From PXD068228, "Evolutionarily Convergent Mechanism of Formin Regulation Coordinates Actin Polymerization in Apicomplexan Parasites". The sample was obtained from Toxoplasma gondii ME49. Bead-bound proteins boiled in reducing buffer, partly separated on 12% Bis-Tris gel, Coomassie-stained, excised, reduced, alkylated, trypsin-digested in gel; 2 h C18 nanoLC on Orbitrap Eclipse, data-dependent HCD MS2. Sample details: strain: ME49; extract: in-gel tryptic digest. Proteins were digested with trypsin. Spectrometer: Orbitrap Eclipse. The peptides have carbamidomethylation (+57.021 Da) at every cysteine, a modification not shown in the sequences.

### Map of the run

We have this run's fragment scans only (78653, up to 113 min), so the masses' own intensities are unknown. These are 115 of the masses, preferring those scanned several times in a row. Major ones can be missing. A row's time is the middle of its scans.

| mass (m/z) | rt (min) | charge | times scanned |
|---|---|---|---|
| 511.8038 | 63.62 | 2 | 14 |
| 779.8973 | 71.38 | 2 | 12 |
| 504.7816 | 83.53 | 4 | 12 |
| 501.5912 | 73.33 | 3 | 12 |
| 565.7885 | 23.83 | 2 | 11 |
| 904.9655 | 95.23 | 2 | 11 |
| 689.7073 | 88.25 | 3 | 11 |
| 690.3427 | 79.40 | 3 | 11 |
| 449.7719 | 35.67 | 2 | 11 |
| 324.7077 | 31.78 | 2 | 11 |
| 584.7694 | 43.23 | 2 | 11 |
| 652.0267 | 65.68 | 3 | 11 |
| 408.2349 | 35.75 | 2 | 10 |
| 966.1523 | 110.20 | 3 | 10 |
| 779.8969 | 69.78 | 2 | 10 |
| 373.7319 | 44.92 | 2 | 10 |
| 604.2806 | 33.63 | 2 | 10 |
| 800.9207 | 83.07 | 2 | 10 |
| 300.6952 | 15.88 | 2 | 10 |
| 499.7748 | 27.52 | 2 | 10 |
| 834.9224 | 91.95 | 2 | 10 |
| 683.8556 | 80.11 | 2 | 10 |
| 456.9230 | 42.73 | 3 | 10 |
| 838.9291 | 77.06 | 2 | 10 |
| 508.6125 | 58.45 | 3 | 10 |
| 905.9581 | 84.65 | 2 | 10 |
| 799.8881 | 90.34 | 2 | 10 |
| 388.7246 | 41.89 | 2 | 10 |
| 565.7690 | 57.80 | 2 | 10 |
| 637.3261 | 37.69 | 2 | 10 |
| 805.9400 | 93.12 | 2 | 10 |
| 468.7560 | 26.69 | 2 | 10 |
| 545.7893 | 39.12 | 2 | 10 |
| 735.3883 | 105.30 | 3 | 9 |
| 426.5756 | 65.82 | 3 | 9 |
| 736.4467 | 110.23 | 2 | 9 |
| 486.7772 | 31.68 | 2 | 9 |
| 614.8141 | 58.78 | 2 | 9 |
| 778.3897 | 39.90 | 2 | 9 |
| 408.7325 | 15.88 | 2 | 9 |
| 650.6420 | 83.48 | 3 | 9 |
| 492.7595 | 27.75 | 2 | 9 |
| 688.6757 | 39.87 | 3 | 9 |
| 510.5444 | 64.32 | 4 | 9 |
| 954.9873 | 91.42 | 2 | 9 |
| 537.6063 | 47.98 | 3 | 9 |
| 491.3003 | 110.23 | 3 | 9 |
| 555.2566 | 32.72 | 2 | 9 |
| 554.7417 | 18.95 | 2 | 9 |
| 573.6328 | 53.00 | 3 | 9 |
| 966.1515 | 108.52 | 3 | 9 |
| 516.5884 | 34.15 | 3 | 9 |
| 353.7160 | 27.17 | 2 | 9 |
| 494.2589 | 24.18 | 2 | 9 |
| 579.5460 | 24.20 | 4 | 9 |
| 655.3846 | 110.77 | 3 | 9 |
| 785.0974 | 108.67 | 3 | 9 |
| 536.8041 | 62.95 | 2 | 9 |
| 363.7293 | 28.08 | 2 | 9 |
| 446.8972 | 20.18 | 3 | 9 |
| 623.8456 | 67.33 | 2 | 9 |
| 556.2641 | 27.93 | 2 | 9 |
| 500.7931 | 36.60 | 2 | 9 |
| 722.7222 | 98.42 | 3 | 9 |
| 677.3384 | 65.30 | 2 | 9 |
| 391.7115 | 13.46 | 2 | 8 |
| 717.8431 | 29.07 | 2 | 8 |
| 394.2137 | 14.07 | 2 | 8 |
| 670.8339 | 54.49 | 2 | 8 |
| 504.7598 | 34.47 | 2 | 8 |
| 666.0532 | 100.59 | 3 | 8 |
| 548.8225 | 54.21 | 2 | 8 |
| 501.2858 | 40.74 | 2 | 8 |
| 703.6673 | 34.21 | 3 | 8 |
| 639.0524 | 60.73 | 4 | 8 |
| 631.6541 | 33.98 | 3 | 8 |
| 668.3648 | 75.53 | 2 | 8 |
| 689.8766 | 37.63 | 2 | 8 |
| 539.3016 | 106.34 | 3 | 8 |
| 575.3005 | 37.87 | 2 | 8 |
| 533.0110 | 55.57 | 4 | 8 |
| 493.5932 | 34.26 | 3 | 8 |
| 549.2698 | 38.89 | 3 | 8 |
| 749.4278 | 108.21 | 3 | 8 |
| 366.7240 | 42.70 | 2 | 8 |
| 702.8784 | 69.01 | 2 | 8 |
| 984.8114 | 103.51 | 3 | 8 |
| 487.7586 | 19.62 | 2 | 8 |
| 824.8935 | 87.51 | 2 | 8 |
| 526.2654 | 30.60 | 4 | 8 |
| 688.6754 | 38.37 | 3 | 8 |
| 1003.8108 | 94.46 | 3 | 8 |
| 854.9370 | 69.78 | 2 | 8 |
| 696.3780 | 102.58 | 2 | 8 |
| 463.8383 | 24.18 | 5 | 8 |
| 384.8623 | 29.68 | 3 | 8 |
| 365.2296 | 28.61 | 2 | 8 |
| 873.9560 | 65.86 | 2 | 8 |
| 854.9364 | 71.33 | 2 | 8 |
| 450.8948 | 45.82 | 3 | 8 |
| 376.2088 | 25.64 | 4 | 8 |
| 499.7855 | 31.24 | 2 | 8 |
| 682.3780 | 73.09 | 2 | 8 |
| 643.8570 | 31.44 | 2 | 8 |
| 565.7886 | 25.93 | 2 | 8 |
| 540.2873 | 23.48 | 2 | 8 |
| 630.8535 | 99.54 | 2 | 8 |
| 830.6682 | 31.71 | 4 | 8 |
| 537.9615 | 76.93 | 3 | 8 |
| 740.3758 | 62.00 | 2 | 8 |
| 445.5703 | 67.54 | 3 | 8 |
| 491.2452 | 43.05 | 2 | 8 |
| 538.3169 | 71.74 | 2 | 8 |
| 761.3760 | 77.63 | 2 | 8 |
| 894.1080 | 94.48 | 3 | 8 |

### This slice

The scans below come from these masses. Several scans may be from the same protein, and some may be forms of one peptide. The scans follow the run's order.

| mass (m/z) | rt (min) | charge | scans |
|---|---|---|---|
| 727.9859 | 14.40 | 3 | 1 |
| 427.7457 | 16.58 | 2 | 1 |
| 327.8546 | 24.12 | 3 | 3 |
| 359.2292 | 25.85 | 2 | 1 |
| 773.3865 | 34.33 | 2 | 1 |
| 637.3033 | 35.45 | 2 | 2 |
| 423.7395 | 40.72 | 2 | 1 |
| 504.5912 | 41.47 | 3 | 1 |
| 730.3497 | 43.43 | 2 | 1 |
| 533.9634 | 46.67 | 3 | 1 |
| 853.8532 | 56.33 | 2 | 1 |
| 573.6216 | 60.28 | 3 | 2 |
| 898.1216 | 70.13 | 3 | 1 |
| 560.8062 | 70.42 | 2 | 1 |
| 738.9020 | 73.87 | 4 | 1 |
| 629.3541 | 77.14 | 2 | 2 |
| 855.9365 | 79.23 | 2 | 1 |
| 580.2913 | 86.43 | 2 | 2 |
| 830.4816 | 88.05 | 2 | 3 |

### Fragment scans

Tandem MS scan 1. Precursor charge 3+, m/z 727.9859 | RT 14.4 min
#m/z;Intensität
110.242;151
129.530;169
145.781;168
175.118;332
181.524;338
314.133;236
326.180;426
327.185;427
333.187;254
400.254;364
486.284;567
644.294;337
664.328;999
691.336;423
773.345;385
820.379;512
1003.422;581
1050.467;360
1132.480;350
Suggested sequence: RQETEETEETEETQETGR
P(correct): 0.90
Next best: -
Ion assignments: 175.118: y1 | 333.187: y3 | 644.294: b5 | 691.336: y6 | 773.345: b6 | 820.379: y7 | 1003.422: b8 | 1050.467: y9 | 1132.480: b9

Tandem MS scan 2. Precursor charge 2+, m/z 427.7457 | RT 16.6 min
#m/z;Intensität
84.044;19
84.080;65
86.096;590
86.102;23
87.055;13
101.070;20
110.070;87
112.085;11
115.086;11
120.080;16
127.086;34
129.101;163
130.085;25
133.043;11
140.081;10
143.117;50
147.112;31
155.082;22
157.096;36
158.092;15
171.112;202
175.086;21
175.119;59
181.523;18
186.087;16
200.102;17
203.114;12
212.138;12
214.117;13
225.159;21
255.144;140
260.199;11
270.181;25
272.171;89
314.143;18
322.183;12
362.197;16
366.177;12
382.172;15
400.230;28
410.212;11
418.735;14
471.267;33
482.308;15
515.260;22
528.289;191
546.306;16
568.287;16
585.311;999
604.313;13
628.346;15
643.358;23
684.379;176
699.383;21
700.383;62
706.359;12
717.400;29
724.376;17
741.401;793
Suggested sequence: IGVGGAQPR
P(correct): 0.99
Next best: -
Ion assignments: 84.044: imm. Q-17 | 86.096: imm. L/I | 101.070: imm. Q | 112.085: imm. R-17 | 129.101: internal GV-28 | 143.117: a2 | 157.096: internal GV | 158.092: y1-17 | 171.112: b2 | 175.119: y1 | 186.087: internal GGA | 200.102: internal AQ | 214.117: internal GVG | 255.144: y2-17 | 270.181: b3 | 272.171: y2 | 314.143: internal GGAQ | 400.230: y3 | 471.267: y4 | 528.289: y5 | 568.287: y6-17 | 585.311: y6 | 684.379: y7 | 724.376: y8-17 | 741.401: y8

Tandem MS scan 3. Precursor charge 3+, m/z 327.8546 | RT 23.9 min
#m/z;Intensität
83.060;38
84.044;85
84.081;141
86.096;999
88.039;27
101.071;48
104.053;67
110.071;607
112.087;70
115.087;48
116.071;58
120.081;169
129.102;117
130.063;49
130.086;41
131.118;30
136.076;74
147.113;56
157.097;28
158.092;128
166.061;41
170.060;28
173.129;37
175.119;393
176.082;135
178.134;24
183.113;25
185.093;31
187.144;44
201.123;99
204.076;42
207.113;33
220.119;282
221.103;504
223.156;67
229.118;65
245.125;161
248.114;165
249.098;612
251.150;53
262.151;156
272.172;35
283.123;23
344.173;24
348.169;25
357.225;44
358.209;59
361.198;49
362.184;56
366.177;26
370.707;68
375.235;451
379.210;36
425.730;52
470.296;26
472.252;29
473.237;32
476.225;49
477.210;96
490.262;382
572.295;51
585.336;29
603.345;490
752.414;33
Suggested sequence: LQHLDLSR
P(correct): 0.99
Next best: -
Ion assignments: 84.044: imm. Q-17 | 86.096: imm. L/I | 88.039: imm. D | 101.071: imm. Q | 110.071: imm. H | 112.087: imm. R-17 | 158.092: y1-17 | 173.129: internal LS-28 | 175.119: y1 | 183.113: internal LS-18 | 201.123: internal LS | 223.156: internal HL-28 | 229.118: internal LD | 245.125: y2-17 | 251.150: internal HL | 262.151: y2 | 357.225: y3-18 | 358.209: y3-17 | 361.198: b3-18 | 362.184: b3-17 | 366.177: internal HLD | 370.707: y6(2+) | 375.235: y3 | 379.210: b3 | 425.730: y7-18(2+) | 472.252: y4-18 | 473.237: y4-17 | 490.262: y4 | 585.336: y5-18 | 603.345: y5

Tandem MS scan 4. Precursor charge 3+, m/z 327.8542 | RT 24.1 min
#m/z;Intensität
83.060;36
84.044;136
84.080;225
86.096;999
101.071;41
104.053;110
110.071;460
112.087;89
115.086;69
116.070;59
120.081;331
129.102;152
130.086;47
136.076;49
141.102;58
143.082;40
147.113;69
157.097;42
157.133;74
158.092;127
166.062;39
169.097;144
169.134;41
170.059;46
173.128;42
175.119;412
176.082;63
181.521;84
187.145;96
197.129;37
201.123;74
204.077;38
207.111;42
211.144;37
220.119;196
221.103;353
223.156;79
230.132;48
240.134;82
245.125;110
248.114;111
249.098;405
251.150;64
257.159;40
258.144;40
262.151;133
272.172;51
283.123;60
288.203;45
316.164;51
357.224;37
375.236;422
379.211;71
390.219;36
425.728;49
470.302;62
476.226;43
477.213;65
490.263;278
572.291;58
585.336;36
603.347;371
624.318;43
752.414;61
The same precursor as scan 3 and at about the same time. Shared peaks include that scan's b3, y1, y2, y3, y4 and y5.
Suggested sequence: LQHLDLSR
P(correct): 0.95
Next best: -
Ion assignments: 84.044: imm. Q-17 | 86.096: imm. L/I | 101.071: imm. Q | 110.071: imm. H | 112.087: imm. R-17 | 158.092: y1-17 | 173.128: internal LS-28 | 175.119: y1 | 201.123: internal LS | 223.156: internal HL-28 | 245.125: y2-17 | 251.150: internal HL | 262.151: y2 | 357.224: y3-18 | 375.236: y3 | 379.211: b3 | 425.728: y7-18(2+) | 490.263: y4 | 585.336: y5-18 | 603.347: y5

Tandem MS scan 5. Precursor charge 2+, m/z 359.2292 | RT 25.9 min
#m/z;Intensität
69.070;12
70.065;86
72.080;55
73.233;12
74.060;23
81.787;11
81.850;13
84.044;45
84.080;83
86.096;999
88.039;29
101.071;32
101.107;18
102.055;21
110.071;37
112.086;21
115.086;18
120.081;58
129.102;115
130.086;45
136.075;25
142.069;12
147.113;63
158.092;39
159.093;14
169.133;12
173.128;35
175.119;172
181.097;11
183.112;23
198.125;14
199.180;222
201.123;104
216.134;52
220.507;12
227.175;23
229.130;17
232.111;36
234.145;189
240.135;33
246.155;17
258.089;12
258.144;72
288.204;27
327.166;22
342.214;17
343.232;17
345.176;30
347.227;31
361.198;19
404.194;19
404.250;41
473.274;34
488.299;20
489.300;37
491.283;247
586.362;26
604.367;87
Suggested sequence: LLSGLSK
P(correct): 0.98
Next best: -
Ion assignments: 84.080: imm. K-17 | 86.096: imm. L/I | 101.107: imm. K | 129.102: y1-18 | 130.086: y1-17 | 147.113: y1 | 173.128: internal LS-28 | 183.112: internal LS-18 | 199.180: a2 | 201.123: internal LS | 216.134: y2-18 | 227.175: b2 | 234.145: y2 | 240.135: internal LSG-18 | 258.144: internal LSG | 345.176: internal SGLS | 347.227: y3 | 404.250: y4 | 473.274: y5-18 | 491.283: y5 | 604.367: y6

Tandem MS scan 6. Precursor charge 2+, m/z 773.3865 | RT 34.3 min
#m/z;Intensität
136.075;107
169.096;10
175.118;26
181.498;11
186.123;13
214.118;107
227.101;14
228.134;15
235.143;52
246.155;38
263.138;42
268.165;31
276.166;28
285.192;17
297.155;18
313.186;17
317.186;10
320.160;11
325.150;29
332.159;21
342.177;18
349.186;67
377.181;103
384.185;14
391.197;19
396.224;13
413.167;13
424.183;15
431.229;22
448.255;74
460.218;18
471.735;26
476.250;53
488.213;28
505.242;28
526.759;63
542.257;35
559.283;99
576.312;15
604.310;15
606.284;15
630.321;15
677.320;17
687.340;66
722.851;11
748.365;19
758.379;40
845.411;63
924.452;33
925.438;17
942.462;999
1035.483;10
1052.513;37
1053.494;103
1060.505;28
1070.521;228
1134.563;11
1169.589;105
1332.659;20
Suggested sequence: GGVYVQPSAGAPSEAR
P(correct): 0.99
Next best: -
Ion assignments: 136.075: imm. Y | 169.096: internal AP | 175.118: y1 | 186.123: a3 | 214.118: b3 | 228.134: internal VQ | 235.143: internal VY-28 | 246.155: y2 | 263.138: internal VY | 297.155: internal AGAP | 320.160: internal GVY | 349.186: a4 | 377.181: b4 | 384.185: internal QPSA | 391.197: internal YVQ | 448.255: a5 | 471.735: y10(2+) | 476.250: b5 | 526.759: y11-18(2+) | 542.257: y5-17 | 559.283: y5 | 576.312: a6 | 604.310: b6 | 630.321: y6 | 687.340: y7 | 758.379: y8 | 845.411: y9 | 924.452: y10-18 | 925.438: y10-17 | 942.462: y10 | 1052.513: y11-18 | 1053.494: y11-17 | 1070.521: y11 | 1169.589: y12 | 1332.659: y13

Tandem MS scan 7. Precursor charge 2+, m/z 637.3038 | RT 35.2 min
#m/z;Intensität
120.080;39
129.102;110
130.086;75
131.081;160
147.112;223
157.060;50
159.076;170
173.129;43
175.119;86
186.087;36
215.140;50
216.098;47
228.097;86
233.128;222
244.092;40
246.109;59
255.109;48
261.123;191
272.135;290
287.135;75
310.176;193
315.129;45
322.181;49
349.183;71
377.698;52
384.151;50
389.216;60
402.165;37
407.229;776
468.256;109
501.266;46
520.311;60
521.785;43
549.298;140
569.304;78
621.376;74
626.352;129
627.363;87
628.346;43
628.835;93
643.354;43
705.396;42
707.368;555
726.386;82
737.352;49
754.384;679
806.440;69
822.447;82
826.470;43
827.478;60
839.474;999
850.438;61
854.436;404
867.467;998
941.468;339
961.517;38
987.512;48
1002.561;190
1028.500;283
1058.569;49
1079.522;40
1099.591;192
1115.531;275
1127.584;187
Suggested sequence: SASSSFASSLSSR
P(correct): 0.99
Next best: -
Ion assignments: 120.080: imm. F | 131.081: a2 | 159.076: b2 | 175.119: y1 | 228.097: b3-18 | 246.109: b3 | 315.129: b4-18 | 349.183: y3 | 402.165: b5-18 | 549.298: y5 | 707.368: y7 | 854.436: y8 | 941.468: y9 | 1028.500: y10 | 1115.531: y11
Looks chimeric with: RDPVTGQLPYK [z=2] - 147.112: y1 | 272.135: b2 | 310.176: y2 | 407.229: y3 | 468.256: b4 | 520.311: y4 | 569.304: b5 | 705.396: y6 | 754.384: b7 | 806.440: y7 | 867.467: b8 | 1002.561: y9 | 1127.584: b10

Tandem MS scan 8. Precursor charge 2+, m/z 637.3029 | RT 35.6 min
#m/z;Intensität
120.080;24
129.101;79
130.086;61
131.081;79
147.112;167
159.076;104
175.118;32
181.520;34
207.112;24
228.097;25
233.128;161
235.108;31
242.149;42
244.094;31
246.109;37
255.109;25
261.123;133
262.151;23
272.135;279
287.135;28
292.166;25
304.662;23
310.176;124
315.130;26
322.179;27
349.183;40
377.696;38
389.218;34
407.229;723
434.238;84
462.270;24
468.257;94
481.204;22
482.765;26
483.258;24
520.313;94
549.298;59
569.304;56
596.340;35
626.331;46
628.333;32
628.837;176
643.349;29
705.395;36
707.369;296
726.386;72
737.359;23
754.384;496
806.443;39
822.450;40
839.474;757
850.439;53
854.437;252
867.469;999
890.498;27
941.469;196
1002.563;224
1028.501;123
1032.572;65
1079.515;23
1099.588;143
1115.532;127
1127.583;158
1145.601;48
Same precursor as scan 7 and at about the same time. Shared peaks include that scan's y1, y3, y5, y7, y8, y9, y10 and y11.
Suggested sequence: SASSSFASSLSSR
P(correct): 0.99
Next best: -
Ion assignments: 120.080: imm. F | 131.081: a2 | 159.076: b2 | 175.118: y1 | 228.097: b3-18 | 246.109: b3 | 262.151: y2 | 315.130: b4-18 | 349.183: y3 | 462.270: y4 | 549.298: y5 | 707.369: y7 | 854.437: y8 | 941.469: y9 | 1028.501: y10 | 1115.532: y11
Looks chimeric with: RDPVTGQLPYK [z=2] - 147.112: y1 | 272.135: b2 | 310.176: y2 | 407.229: y3 | 468.257: b4 | 520.313: y4 | 569.304: b5 | 705.395: y6 | 754.384: b7 | 806.443: y7 | 867.469: b8 | 1002.563: y9 | 1127.583: b10

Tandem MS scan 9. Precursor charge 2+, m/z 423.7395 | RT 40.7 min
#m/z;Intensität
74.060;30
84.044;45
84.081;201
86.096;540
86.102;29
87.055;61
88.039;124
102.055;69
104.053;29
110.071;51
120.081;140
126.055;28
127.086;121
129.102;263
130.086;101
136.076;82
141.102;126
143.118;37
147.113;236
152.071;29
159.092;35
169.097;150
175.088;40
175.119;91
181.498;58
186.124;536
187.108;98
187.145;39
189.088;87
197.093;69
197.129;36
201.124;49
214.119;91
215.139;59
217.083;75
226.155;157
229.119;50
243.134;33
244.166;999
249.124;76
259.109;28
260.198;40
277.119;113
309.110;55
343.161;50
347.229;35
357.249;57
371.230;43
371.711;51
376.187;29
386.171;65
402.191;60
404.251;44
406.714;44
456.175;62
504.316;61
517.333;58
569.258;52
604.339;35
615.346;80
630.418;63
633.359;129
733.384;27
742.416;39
Suggested sequence: NVEFIPK
P(correct): 0.99
Next best: -
Ion assignments: 84.044: imm. E-18 | 84.081: imm. K-17 | 86.096: imm. L/I | 87.055: a1 | 102.055: imm. E | 120.081: imm. F | 129.102: y1-18 | 130.086: y1-17 | 147.113: y1 | 186.124: a2 | 197.093: b2-17 | 201.124: internal VE-28 | 214.119: b2 | 226.155: y2-18 | 229.119: internal VE | 244.166: y2 | 249.124: internal EF-28 | 259.109: internal EF-18 | 277.119: internal EF | 343.161: b3 | 357.249: y3 | 376.187: internal VEF | 504.316: y4 | 615.346: y5-18 | 633.359: y5

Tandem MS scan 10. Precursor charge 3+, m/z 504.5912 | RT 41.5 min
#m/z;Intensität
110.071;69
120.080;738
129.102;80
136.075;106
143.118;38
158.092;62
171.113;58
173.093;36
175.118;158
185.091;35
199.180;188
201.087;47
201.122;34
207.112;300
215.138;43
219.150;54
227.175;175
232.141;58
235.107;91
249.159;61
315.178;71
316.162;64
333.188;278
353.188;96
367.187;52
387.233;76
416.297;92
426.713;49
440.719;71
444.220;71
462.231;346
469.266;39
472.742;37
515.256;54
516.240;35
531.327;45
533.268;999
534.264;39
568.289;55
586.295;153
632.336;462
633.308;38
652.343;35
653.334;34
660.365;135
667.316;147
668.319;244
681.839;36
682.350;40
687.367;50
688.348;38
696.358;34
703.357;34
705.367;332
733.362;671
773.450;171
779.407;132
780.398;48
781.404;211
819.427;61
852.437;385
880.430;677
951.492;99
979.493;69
Suggested sequence: ASRPSSFFVAETGR
P(correct): 0.99
Next best: -
Ion assignments: 120.080: imm. F | 143.118: internal VA-28 | 158.092: b3(2+) | 171.113: internal VA | 173.093: internal AE-28 | 175.118: y1 | 185.091: internal PS | 201.087: internal AE | 207.112: internal SF-28 | 232.141: y2 | 235.107: internal SF | 315.178: b3 | 316.162: y3-17 | 333.188: y3 | 367.187: b7(2+) | 440.719: b8(2+) | 444.220: y4-18 | 462.231: y4 | 515.256: y5-18 | 516.240: y5-17 | 533.268: y5 | 568.289: b6-18 | 586.295: b6 | 632.336: y6 | 705.367: a7 | 733.362: b7 | 779.407: y7 | 852.437: a8 | 880.430: b8 | 979.493: b9

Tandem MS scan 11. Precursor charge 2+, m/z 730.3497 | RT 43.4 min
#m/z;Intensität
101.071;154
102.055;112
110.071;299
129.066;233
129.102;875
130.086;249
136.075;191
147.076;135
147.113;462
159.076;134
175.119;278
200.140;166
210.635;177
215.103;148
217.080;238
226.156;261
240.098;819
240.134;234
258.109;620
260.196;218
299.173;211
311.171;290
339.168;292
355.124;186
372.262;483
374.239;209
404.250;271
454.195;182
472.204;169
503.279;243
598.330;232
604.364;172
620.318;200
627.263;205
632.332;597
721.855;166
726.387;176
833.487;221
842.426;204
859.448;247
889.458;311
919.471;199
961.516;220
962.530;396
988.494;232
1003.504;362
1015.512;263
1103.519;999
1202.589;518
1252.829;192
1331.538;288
Suggested sequence: EQVDEQVEENLK
P(correct): 0.99
Next best: -
Ion assignments: 101.071: imm. Q | 102.055: a1 | 129.102: y1-18 | 130.086: y1-17 | 147.113: y1 | 215.103: internal VD | 240.098: b2-18 | 258.109: b2 | 260.196: y2 | 339.168: b3-18 | 374.239: y3 | 454.195: b4-18 | 472.204: b4 | 503.279: y4 | 842.426: y7-17 | 859.448: y7 | 988.494: y8 | 1103.519: y9 | 1202.589: y10

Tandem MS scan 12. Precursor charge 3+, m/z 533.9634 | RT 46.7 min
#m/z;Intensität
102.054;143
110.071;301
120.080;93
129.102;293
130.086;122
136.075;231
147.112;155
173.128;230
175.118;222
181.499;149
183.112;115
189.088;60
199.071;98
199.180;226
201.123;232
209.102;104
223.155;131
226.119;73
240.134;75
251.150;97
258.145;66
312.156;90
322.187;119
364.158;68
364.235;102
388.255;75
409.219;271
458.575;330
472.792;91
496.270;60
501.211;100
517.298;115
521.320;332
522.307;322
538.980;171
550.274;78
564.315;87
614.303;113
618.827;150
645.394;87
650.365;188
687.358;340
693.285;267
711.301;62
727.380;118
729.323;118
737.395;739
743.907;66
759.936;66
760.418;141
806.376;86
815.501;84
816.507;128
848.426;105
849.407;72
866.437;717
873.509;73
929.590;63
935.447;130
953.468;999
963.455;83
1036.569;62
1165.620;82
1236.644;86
Suggested sequence: LLHAEYLDKELQK
P(correct): 0.99
Next best: -
Ion assignments: 102.054: imm. E | 110.071: imm. H | 129.102: y1-18 | 130.086: y1-17 | 136.075: imm. Y | 147.112: y1 | 199.180: a2 | 258.145: y2-17 | 322.187: internal LHA | 364.235: b3 | 388.255: y3 | 458.575: y11(3+) | 496.270: y12(3+) | 501.211: internal HAEY | 517.298: y4 | 564.315: b5 | 618.827: y10(2+) | 645.394: y5 | 687.358: y11(2+) | 727.380: b6 | 743.907: y12(2+) | 760.418: y6 | 873.509: y7 | 1036.569: y8 | 1165.620: y9 | 1236.644: y10

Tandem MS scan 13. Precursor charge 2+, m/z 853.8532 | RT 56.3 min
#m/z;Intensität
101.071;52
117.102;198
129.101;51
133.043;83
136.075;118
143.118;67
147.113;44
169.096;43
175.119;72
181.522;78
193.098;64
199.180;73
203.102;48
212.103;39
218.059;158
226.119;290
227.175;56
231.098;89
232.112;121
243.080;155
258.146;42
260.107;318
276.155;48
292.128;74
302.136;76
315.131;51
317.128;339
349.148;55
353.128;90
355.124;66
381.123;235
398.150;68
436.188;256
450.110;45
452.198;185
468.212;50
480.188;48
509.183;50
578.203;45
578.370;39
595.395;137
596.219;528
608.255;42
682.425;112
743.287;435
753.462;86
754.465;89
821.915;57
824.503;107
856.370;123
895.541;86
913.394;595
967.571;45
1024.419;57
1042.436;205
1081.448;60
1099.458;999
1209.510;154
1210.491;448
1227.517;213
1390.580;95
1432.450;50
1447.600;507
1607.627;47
Suggested sequence: VCGYQGEGLFCCEK
P(correct): 0.99
Next best: -
Ion assignments: 101.071: imm. Q | 129.101: y1-18 | 133.043: imm. C(cam) | 136.075: imm. Y | 147.113: y1 | 218.059: internal CG | 232.112: a2 | 258.146: y2-18 | 260.107: b2 | 276.155: y2 | 292.128: internal YQ | 315.131: internal QGE | 317.128: b3 | 381.123: internal CGY | 436.188: y3 | 450.110: internal CCE | 452.198: a4 | 480.188: b4 | 509.183: internal CGYQ | 578.203: y4-18 | 596.219: y4 | 608.255: b5 | 743.287: y5 | 856.370: y6 | 913.394: y7 | 1024.419: y8-18 | 1042.436: y8 | 1081.448: y9-18 | 1099.458: y9 | 1209.510: y10-18 | 1210.491: y10-17 | 1227.517: y10 | 1390.580: y11 | 1447.600: y12 | 1607.627: y13

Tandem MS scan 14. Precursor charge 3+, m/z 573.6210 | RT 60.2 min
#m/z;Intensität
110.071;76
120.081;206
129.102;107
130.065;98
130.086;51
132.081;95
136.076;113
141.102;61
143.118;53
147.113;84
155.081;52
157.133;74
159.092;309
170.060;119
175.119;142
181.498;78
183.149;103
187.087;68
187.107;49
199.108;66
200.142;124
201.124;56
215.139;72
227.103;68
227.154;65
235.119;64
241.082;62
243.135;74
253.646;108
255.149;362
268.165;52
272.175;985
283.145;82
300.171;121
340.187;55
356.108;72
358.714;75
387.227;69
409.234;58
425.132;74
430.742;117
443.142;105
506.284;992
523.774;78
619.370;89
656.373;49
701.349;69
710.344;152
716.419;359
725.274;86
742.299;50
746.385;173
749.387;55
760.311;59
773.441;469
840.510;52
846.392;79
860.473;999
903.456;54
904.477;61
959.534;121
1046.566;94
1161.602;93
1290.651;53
Suggested sequence: WIEEDSVSGPLPHPR
P(correct): 0.99
Next best: -
Ion assignments: 110.071: imm. H | 155.081: internal GP | 159.092: imm. W | 175.119: y1 | 187.107: internal SV | 215.139: internal IE-28 | 235.119: internal PH | 243.135: internal IE | 253.646: y4(2+) | 255.149: y2-17 | 268.165: internal GPL | 272.175: y2 | 300.171: b2 | 358.714: y6(2+) | 387.227: y7(2+) | 409.234: y3 | 430.742: y8(2+) | 506.284: y4 | 619.370: y5 | 701.349: y13-18(2+) | 710.344: y13(2+) | 716.419: y6 | 742.299: b6-18 | 760.311: b6 | 773.441: y7 | 860.473: y8 | 959.534: y9 | 1046.566: y10 | 1161.602: y11 | 1290.651: y12

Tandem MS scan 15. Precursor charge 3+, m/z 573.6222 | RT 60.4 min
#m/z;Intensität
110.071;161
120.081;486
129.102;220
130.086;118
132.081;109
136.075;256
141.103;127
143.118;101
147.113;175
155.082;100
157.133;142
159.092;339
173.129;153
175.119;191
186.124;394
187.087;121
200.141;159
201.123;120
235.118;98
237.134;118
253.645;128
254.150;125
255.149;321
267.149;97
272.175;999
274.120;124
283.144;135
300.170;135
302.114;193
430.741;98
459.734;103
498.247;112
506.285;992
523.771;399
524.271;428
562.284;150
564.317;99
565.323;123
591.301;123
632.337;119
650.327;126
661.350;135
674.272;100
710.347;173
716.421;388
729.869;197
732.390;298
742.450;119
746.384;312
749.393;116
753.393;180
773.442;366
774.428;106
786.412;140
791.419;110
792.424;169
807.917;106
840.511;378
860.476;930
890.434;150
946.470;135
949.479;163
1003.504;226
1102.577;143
Same precursor as scan 14 and at about the same time. The peaks in common include scan 14's y2, y4, y4(2+), y6, y7, y8, y8(2+) and y13(2+).
Suggested sequence: WIEEDSVSGPLPHPR
P(correct): 0.99
Next best: -
Ion assignments: 110.071: imm. H | 159.092: imm. W | 175.119: y1 | 253.645: y4(2+) | 255.149: y2-17 | 272.175: y2 | 300.170: b2 | 430.741: y8(2+) | 506.285: y4 | 710.347: y13(2+) | 716.421: y6 | 773.442: y7 | 860.476: y8

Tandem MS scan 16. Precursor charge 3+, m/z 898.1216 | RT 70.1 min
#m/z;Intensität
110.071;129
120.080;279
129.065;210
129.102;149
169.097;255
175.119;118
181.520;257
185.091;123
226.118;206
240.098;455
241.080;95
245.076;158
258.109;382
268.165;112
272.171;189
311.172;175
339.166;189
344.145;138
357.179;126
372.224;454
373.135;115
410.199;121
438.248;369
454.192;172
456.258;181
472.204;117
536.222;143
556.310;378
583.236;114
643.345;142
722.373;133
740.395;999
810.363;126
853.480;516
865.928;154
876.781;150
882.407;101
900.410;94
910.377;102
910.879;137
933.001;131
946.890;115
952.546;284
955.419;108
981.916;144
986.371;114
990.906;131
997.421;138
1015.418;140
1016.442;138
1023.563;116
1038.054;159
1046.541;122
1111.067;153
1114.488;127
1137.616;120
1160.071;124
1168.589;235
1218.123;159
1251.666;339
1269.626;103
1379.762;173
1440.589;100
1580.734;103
Relative to scan 11, the neutral mass is about 1232.66 Da heavier. The peaks in common include scan 11's b2 and b4. Moved by the same mass: scan 11's y1 to 1379.762 (y13 here).
Suggested sequence: EQVDEQVEENLKNNAVLPSPSPQK
P(correct): 0.99
Next best: -
Ion assignments: 129.102: y1-18 | 185.091: internal PS | 226.118: internal PQ | 240.098: b2-18 | 241.080: b2-17 | 245.076: internal DE | 258.109: b2 | 339.166: b3-18 | 344.145: internal VDE | 357.179: b3 | 372.224: y3 | 373.135: internal DEQ | 454.192: b4-18 | 472.204: b4 | 556.310: y5 | 583.236: b5-18 | 643.345: y6 | 722.373: y7-18 | 740.395: y7 | 810.363: b7-18 | 853.480: y8 | 933.001: y17(2+) | 952.546: y9 | 1038.054: y19-17(2+) | 1046.541: y19(2+) | 1111.067: y20(2+) | 1137.616: y11 | 1160.071: y21-17(2+) | 1168.589: y21(2+) | 1218.123: y22(2+) | 1251.666: y12 | 1379.762: y13

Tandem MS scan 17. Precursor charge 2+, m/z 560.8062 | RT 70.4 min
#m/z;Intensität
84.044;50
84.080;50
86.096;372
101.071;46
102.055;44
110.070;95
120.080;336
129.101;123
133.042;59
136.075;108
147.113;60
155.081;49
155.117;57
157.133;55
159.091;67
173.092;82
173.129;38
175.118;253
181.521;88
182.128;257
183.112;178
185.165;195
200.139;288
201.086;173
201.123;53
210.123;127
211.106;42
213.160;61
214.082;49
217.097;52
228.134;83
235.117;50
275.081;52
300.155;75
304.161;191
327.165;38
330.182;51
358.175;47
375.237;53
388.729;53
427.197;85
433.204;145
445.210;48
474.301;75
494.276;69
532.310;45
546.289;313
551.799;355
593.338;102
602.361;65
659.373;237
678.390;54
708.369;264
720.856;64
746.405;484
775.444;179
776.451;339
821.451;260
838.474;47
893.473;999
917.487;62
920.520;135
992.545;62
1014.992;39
Suggested sequence: QVFSLLEER
P(correct): 0.99
Next best: -
Ion assignments: 84.044: imm. E-18 | 86.096: imm. L/I | 101.071: a1 | 102.055: imm. E | 120.080: imm. F | 173.129: internal SL-28 | 175.118: y1 | 183.112: internal SL-18 | 200.139: a2 | 201.123: internal SL | 210.123: b2-18 | 211.106: b2-17 | 228.134: b2 | 304.161: y2 | 358.175: b3-17 | 433.204: y3 | 445.210: b4-17 | 546.289: y4 | 551.799: parent-18(2+) | 659.373: y5 | 746.405: y6 | 893.473: y7 | 992.545: y8

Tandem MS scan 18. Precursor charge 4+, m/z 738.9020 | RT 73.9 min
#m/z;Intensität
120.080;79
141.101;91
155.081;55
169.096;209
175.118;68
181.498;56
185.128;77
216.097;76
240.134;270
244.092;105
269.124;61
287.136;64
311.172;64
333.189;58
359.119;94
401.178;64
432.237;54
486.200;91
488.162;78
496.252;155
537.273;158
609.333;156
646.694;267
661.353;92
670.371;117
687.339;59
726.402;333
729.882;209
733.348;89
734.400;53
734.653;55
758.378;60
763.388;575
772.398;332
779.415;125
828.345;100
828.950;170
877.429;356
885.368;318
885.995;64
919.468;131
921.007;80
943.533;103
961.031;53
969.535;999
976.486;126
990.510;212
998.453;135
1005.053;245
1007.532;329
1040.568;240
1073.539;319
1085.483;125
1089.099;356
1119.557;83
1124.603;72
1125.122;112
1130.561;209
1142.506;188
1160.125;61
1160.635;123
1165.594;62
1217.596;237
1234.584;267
Suggested sequence: QSASFLAAPAAPAIVVHQVSPAPGAGERPR
P(correct): 0.99
Next best: -
Ion assignments: 120.080: imm. F | 141.101: internal AP-28 | 155.081: internal PG | 169.096: internal AP | 175.118: y1 | 185.128: internal LA | 216.097: b2 | 240.134: internal AAP | 269.124: b3-18 | 287.136: b3 | 311.172: internal AAPA | 646.694: y19(3+) | 661.353: y13(2+) | 670.371: y20(3+) | 687.339: b7-18 | 726.402: y22(3+) | 729.882: y14(2+) | 734.400: parent-18(4+) | 734.653: parent-17(4+) | 758.378: b8-18 | 779.415: y15(2+) | 828.950: y16(2+) | 921.007: y18(2+) | 961.031: y19-17(2+) | 969.535: y19(2+) | 990.510: y10-17 | 1005.053: y20(2+) | 1007.532: y10 | 1040.568: y21(2+) | 1089.099: y22(2+) | 1124.603: y23(2+) | 1160.125: y24(2+) | 1160.635: y24(2+) 13C | 1165.594: b13-18
Looks chimeric with: REDGPGSEGLSGPGFYLYTGR [z=3] - 333.189: y3 | 401.178: b3 | 496.252: y4 | 609.333: y5 | 772.398: y6 | 828.345: b8 | 885.368: b9 | 919.468: y7 | 976.486: y8 | 998.453: b10 | 1073.539: y9 | 1085.483: b11 | 1130.561: y10 | 1142.506: b12 | 1217.596: y11

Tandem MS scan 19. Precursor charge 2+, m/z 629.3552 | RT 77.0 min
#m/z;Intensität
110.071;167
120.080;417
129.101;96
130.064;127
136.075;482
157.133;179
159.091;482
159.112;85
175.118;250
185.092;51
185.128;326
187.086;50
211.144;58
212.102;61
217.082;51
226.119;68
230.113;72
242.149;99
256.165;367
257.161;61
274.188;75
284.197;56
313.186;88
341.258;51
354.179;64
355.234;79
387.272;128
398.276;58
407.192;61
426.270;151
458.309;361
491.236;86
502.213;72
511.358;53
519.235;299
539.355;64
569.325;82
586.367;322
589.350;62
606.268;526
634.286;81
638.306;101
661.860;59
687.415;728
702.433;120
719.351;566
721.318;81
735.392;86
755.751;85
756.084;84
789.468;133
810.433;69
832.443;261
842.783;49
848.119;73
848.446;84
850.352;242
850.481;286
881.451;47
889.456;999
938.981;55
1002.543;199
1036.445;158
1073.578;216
Suggested sequence: ALALGLLSPSCR
P(correct): 0.99
Next best: -
Ion assignments: 157.133: a2 | 175.118: y1 | 185.092: internal SP | 185.128: b2 | 242.149: internal ALG | 256.165: b3 | 284.197: internal LGL | 355.234: internal LALG | 398.276: a5 | 426.270: b5 | 502.213: y4-17 | 511.358: a6 | 519.235: y4 | 539.355: b6 | 606.268: y5 | 719.351: y6 | 832.443: y7 | 889.456: y8 | 1002.543: y9 | 1073.578: y10
Looks chimeric with: KDENFSEWYTQAIVR [z=3] - 274.188: y2 | 387.272: y3 | 458.309: y4 | 586.367: y5 | 634.286: b5 | 687.415: y6 | 721.318: b6 | 850.481: y7 | 1036.445: b8

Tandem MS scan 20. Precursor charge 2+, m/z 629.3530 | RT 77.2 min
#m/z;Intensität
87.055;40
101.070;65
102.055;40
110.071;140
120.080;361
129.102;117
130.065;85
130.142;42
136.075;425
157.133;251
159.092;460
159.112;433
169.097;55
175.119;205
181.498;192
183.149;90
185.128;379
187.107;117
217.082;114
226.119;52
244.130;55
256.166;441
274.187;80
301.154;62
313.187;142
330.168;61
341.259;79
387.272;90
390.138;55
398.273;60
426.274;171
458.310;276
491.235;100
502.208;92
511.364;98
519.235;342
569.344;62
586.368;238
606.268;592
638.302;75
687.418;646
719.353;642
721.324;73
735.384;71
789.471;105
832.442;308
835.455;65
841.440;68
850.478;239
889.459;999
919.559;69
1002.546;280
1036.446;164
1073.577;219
The same precursor as scan 19 and at about the same time. The peaks in common include that scan's y1, y4, y5, y6, y7, y8, y9 and y10.
Suggested sequence: ALALGLLSPSCR
P(correct): 0.99
Next best: -
Ion assignments: 157.133: a2 | 175.119: y1 | 185.128: b2 | 256.166: b3 | 426.274: b5 | 502.208: y4-17 | 519.235: y4 | 606.268: y5 | 719.353: y6 | 832.442: y7 | 889.459: y8 | 1002.546: y9 | 1073.577: y10
Looks chimeric with: KDENFSEWYTQAIVR [z=3] - 244.130: b2 | 274.187: y2 | 387.272: y3 | 458.310: y4 | 586.368: y5 | 687.418: y6 | 850.478: y7 | 1036.446: b8

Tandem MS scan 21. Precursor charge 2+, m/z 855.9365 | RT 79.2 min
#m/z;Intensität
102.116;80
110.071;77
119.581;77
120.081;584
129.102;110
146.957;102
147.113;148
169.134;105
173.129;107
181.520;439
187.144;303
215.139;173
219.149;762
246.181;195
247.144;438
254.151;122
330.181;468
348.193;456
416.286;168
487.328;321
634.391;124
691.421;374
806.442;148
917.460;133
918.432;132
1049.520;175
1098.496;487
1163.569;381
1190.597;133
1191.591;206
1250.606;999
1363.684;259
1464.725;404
Suggested sequence: FVTLSNDQDGFAAVVK
P(correct): 0.99
Next best: -
Ion assignments: 120.081: imm. F | 129.102: y1-18 | 147.113: y1 | 187.144: internal TL-28 | 215.139: internal TL | 219.149: a2 | 246.181: y2 | 247.144: b2 | 330.181: b3-18 | 348.193: b3 | 416.286: y4 | 487.328: y5 | 634.391: y6 | 691.421: y7 | 806.442: y8 | 917.460: y9-17 | 1049.520: y10 | 1163.569: y11 | 1250.606: y12 | 1363.684: y13 | 1464.725: y14

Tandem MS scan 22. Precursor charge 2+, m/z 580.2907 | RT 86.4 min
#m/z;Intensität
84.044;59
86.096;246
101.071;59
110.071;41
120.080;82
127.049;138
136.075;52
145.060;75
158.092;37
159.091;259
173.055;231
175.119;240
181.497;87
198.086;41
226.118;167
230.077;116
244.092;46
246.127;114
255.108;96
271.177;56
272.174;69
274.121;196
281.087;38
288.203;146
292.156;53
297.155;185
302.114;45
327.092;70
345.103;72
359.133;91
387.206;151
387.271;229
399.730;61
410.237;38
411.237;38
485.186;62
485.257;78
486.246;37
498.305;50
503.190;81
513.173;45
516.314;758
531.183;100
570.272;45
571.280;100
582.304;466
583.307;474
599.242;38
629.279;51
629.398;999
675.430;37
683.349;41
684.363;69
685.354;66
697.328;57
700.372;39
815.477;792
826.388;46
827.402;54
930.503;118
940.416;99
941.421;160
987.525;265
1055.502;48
Suggested sequence: GDGDWLEVLR
P(correct): 0.99
Next best: -
Ion assignments: 84.044: imm. E-18 | 86.096: imm. L/I | 145.060: a2 | 158.092: y1-17 | 159.091: imm. W | 173.055: b2 | 175.119: y1 | 230.077: b3 | 271.177: y2-17 | 288.203: y2 | 302.114: internal DW | 327.092: b4-18 | 345.103: b4 | 359.133: internal GDW | 387.271: y3 | 399.730: y6-17(2+) | 485.257: y8-18(2+) | 498.305: y4-18 | 503.190: a5 | 513.173: b5-18 | 516.314: y4 | 531.183: b5 | 571.280: parent-18(2+) | 629.398: y5 | 815.477: y6 | 930.503: y7 | 987.525: y8
Looks chimeric with: CLIPQAIDQDPYFR [z=3] - 274.121: b2 | 387.206: b3 | 582.304: y4 | 683.349: b6 | 697.328: y5 | 940.416: y7

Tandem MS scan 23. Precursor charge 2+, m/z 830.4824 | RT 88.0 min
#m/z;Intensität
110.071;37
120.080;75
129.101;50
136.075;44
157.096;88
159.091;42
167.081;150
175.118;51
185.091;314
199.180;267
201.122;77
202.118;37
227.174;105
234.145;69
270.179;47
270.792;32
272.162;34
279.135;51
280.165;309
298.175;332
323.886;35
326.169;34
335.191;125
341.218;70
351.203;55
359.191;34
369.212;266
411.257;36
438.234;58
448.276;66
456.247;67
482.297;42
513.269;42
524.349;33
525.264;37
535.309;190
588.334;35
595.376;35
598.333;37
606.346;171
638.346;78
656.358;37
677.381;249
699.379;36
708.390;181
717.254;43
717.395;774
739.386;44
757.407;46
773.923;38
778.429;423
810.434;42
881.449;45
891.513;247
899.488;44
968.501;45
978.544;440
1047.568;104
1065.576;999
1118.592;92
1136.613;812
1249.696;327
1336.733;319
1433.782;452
Suggested sequence: LLPSLASSLTAASLTSK
P(correct): 0.99
Next best: -
Ion assignments: 129.101: y1-18 | 157.096: internal PS-28 | 167.081: internal PS-18 | 185.091: internal PS | 199.180: a2 | 201.122: internal SL | 227.174: b2 | 234.145: y2 | 272.162: internal SLA | 280.165: internal LPS-18 | 298.175: internal LPS | 335.191: y3 | 359.191: internal SLAS | 369.212: internal PSLA | 411.257: b4 | 448.276: y4 | 456.247: internal PSLAS | 535.309: y5 | 588.334: y6-18 | 595.376: b6 | 606.346: y6 | 677.381: y7 | 708.390: y15-18(2+) | 717.395: y15(2+) | 778.429: y8 | 891.513: y9 | 978.544: y10 | 1047.568: y11-18 | 1065.576: y11 | 1136.613: y12 | 1249.696: y13 | 1336.733: y14 | 1433.782: y15

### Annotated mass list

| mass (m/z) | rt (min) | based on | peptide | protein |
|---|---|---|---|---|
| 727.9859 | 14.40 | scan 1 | RQETEETEETEETQETGR | Tyrosine kinase-like (TKL) protein (A0A125YK18) |
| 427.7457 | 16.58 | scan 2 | IGVGGAQPR | Tyrosine kinase-like (TKL) protein (A0A125YK18) |
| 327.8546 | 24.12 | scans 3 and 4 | LQHLDLSR | Tyrosine kinase-like (TKL) protein (A0A125YK18) |
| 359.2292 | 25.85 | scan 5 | LLSGLSK | Tyrosine kinase-like (TKL) protein (A0A125YK18) |
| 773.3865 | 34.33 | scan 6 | GGVYVQPSAGAPSEAR | Tyrosine kinase-like (TKL) protein (A0A125YK18) |
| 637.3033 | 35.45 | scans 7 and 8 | SASSSFASSLSSR | Tyrosine kinase-like (TKL) protein (A0A125YK18) |
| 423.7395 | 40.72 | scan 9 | NVEFIPK | Cof family hydrolase subfamily protein (S8GF93) |
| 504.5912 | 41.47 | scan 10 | ASRPSSFFVAETGR | Tyrosine kinase-like (TKL) protein (A0A125YK18) |
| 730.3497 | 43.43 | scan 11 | EQVDEQVEENLK | Tyrosine kinase-like (TKL) protein (A0A125YK18) |
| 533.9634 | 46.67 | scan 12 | LLHAEYLDKELQK | Cof family hydrolase subfamily protein (S8GF93) |
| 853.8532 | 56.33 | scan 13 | VCGYQGEGLFCCEK | Cof family hydrolase subfamily protein (S8GF93) |
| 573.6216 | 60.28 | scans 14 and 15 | WIEEDSVSGPLPHPR | Tyrosine kinase-like (TKL) protein (A0A125YK18) |
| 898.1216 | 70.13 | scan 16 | EQVDEQVEENLKNNAVLPSPSPQK | Tyrosine kinase-like (TKL) protein (A0A125YK18) |
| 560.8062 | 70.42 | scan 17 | QVFSLLEER | Cof family hydrolase subfamily protein (S8GF93) |
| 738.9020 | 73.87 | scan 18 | QSASFLAAPAAPAIVVHQVSPAPGAGERPR | Tyrosine kinase-like (TKL) protein (A0A125YK18) |
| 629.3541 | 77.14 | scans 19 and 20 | ALALGLLSPSCR | Tyrosine kinase-like (TKL) protein (A0A125YK18) |
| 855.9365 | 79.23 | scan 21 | FVTLSNDQDGFAAVVK | Cof family hydrolase subfamily protein (S8GF93) |
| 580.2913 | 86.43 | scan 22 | GDGDWLEVLR | Tyrosine kinase-like (TKL) protein (A0A125YK18) |
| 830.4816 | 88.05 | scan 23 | LLPSLASSLTAASLTSK | Tyrosine kinase-like (TKL) protein (A0A125YK18) |

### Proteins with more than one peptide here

- Scans 1, 2, 3, 4, 5, 6, 7, 8, 10, 11, 14, 15, 16, 18, 19, 20, 22 and 23: 14 peptides of Tyrosine kinase-like (TKL) protein (TGME49_301270, A0A125YK18). These scans cover residues 90-102, 211-220, 252-258, 400-416, 511-530, 689-706, 1032-1055, 1119-1156, 1189-1218 and 1284-1299 of its 3569 residues.
- Scans 9, 12, 13, 17 and 21: 5 peptides of Cof family hydrolase subfamily protein (TGME49_243910, S8GF93). These scans cover residues 171-192, 198-211, 278-284 and 341-356 of its 374 residues.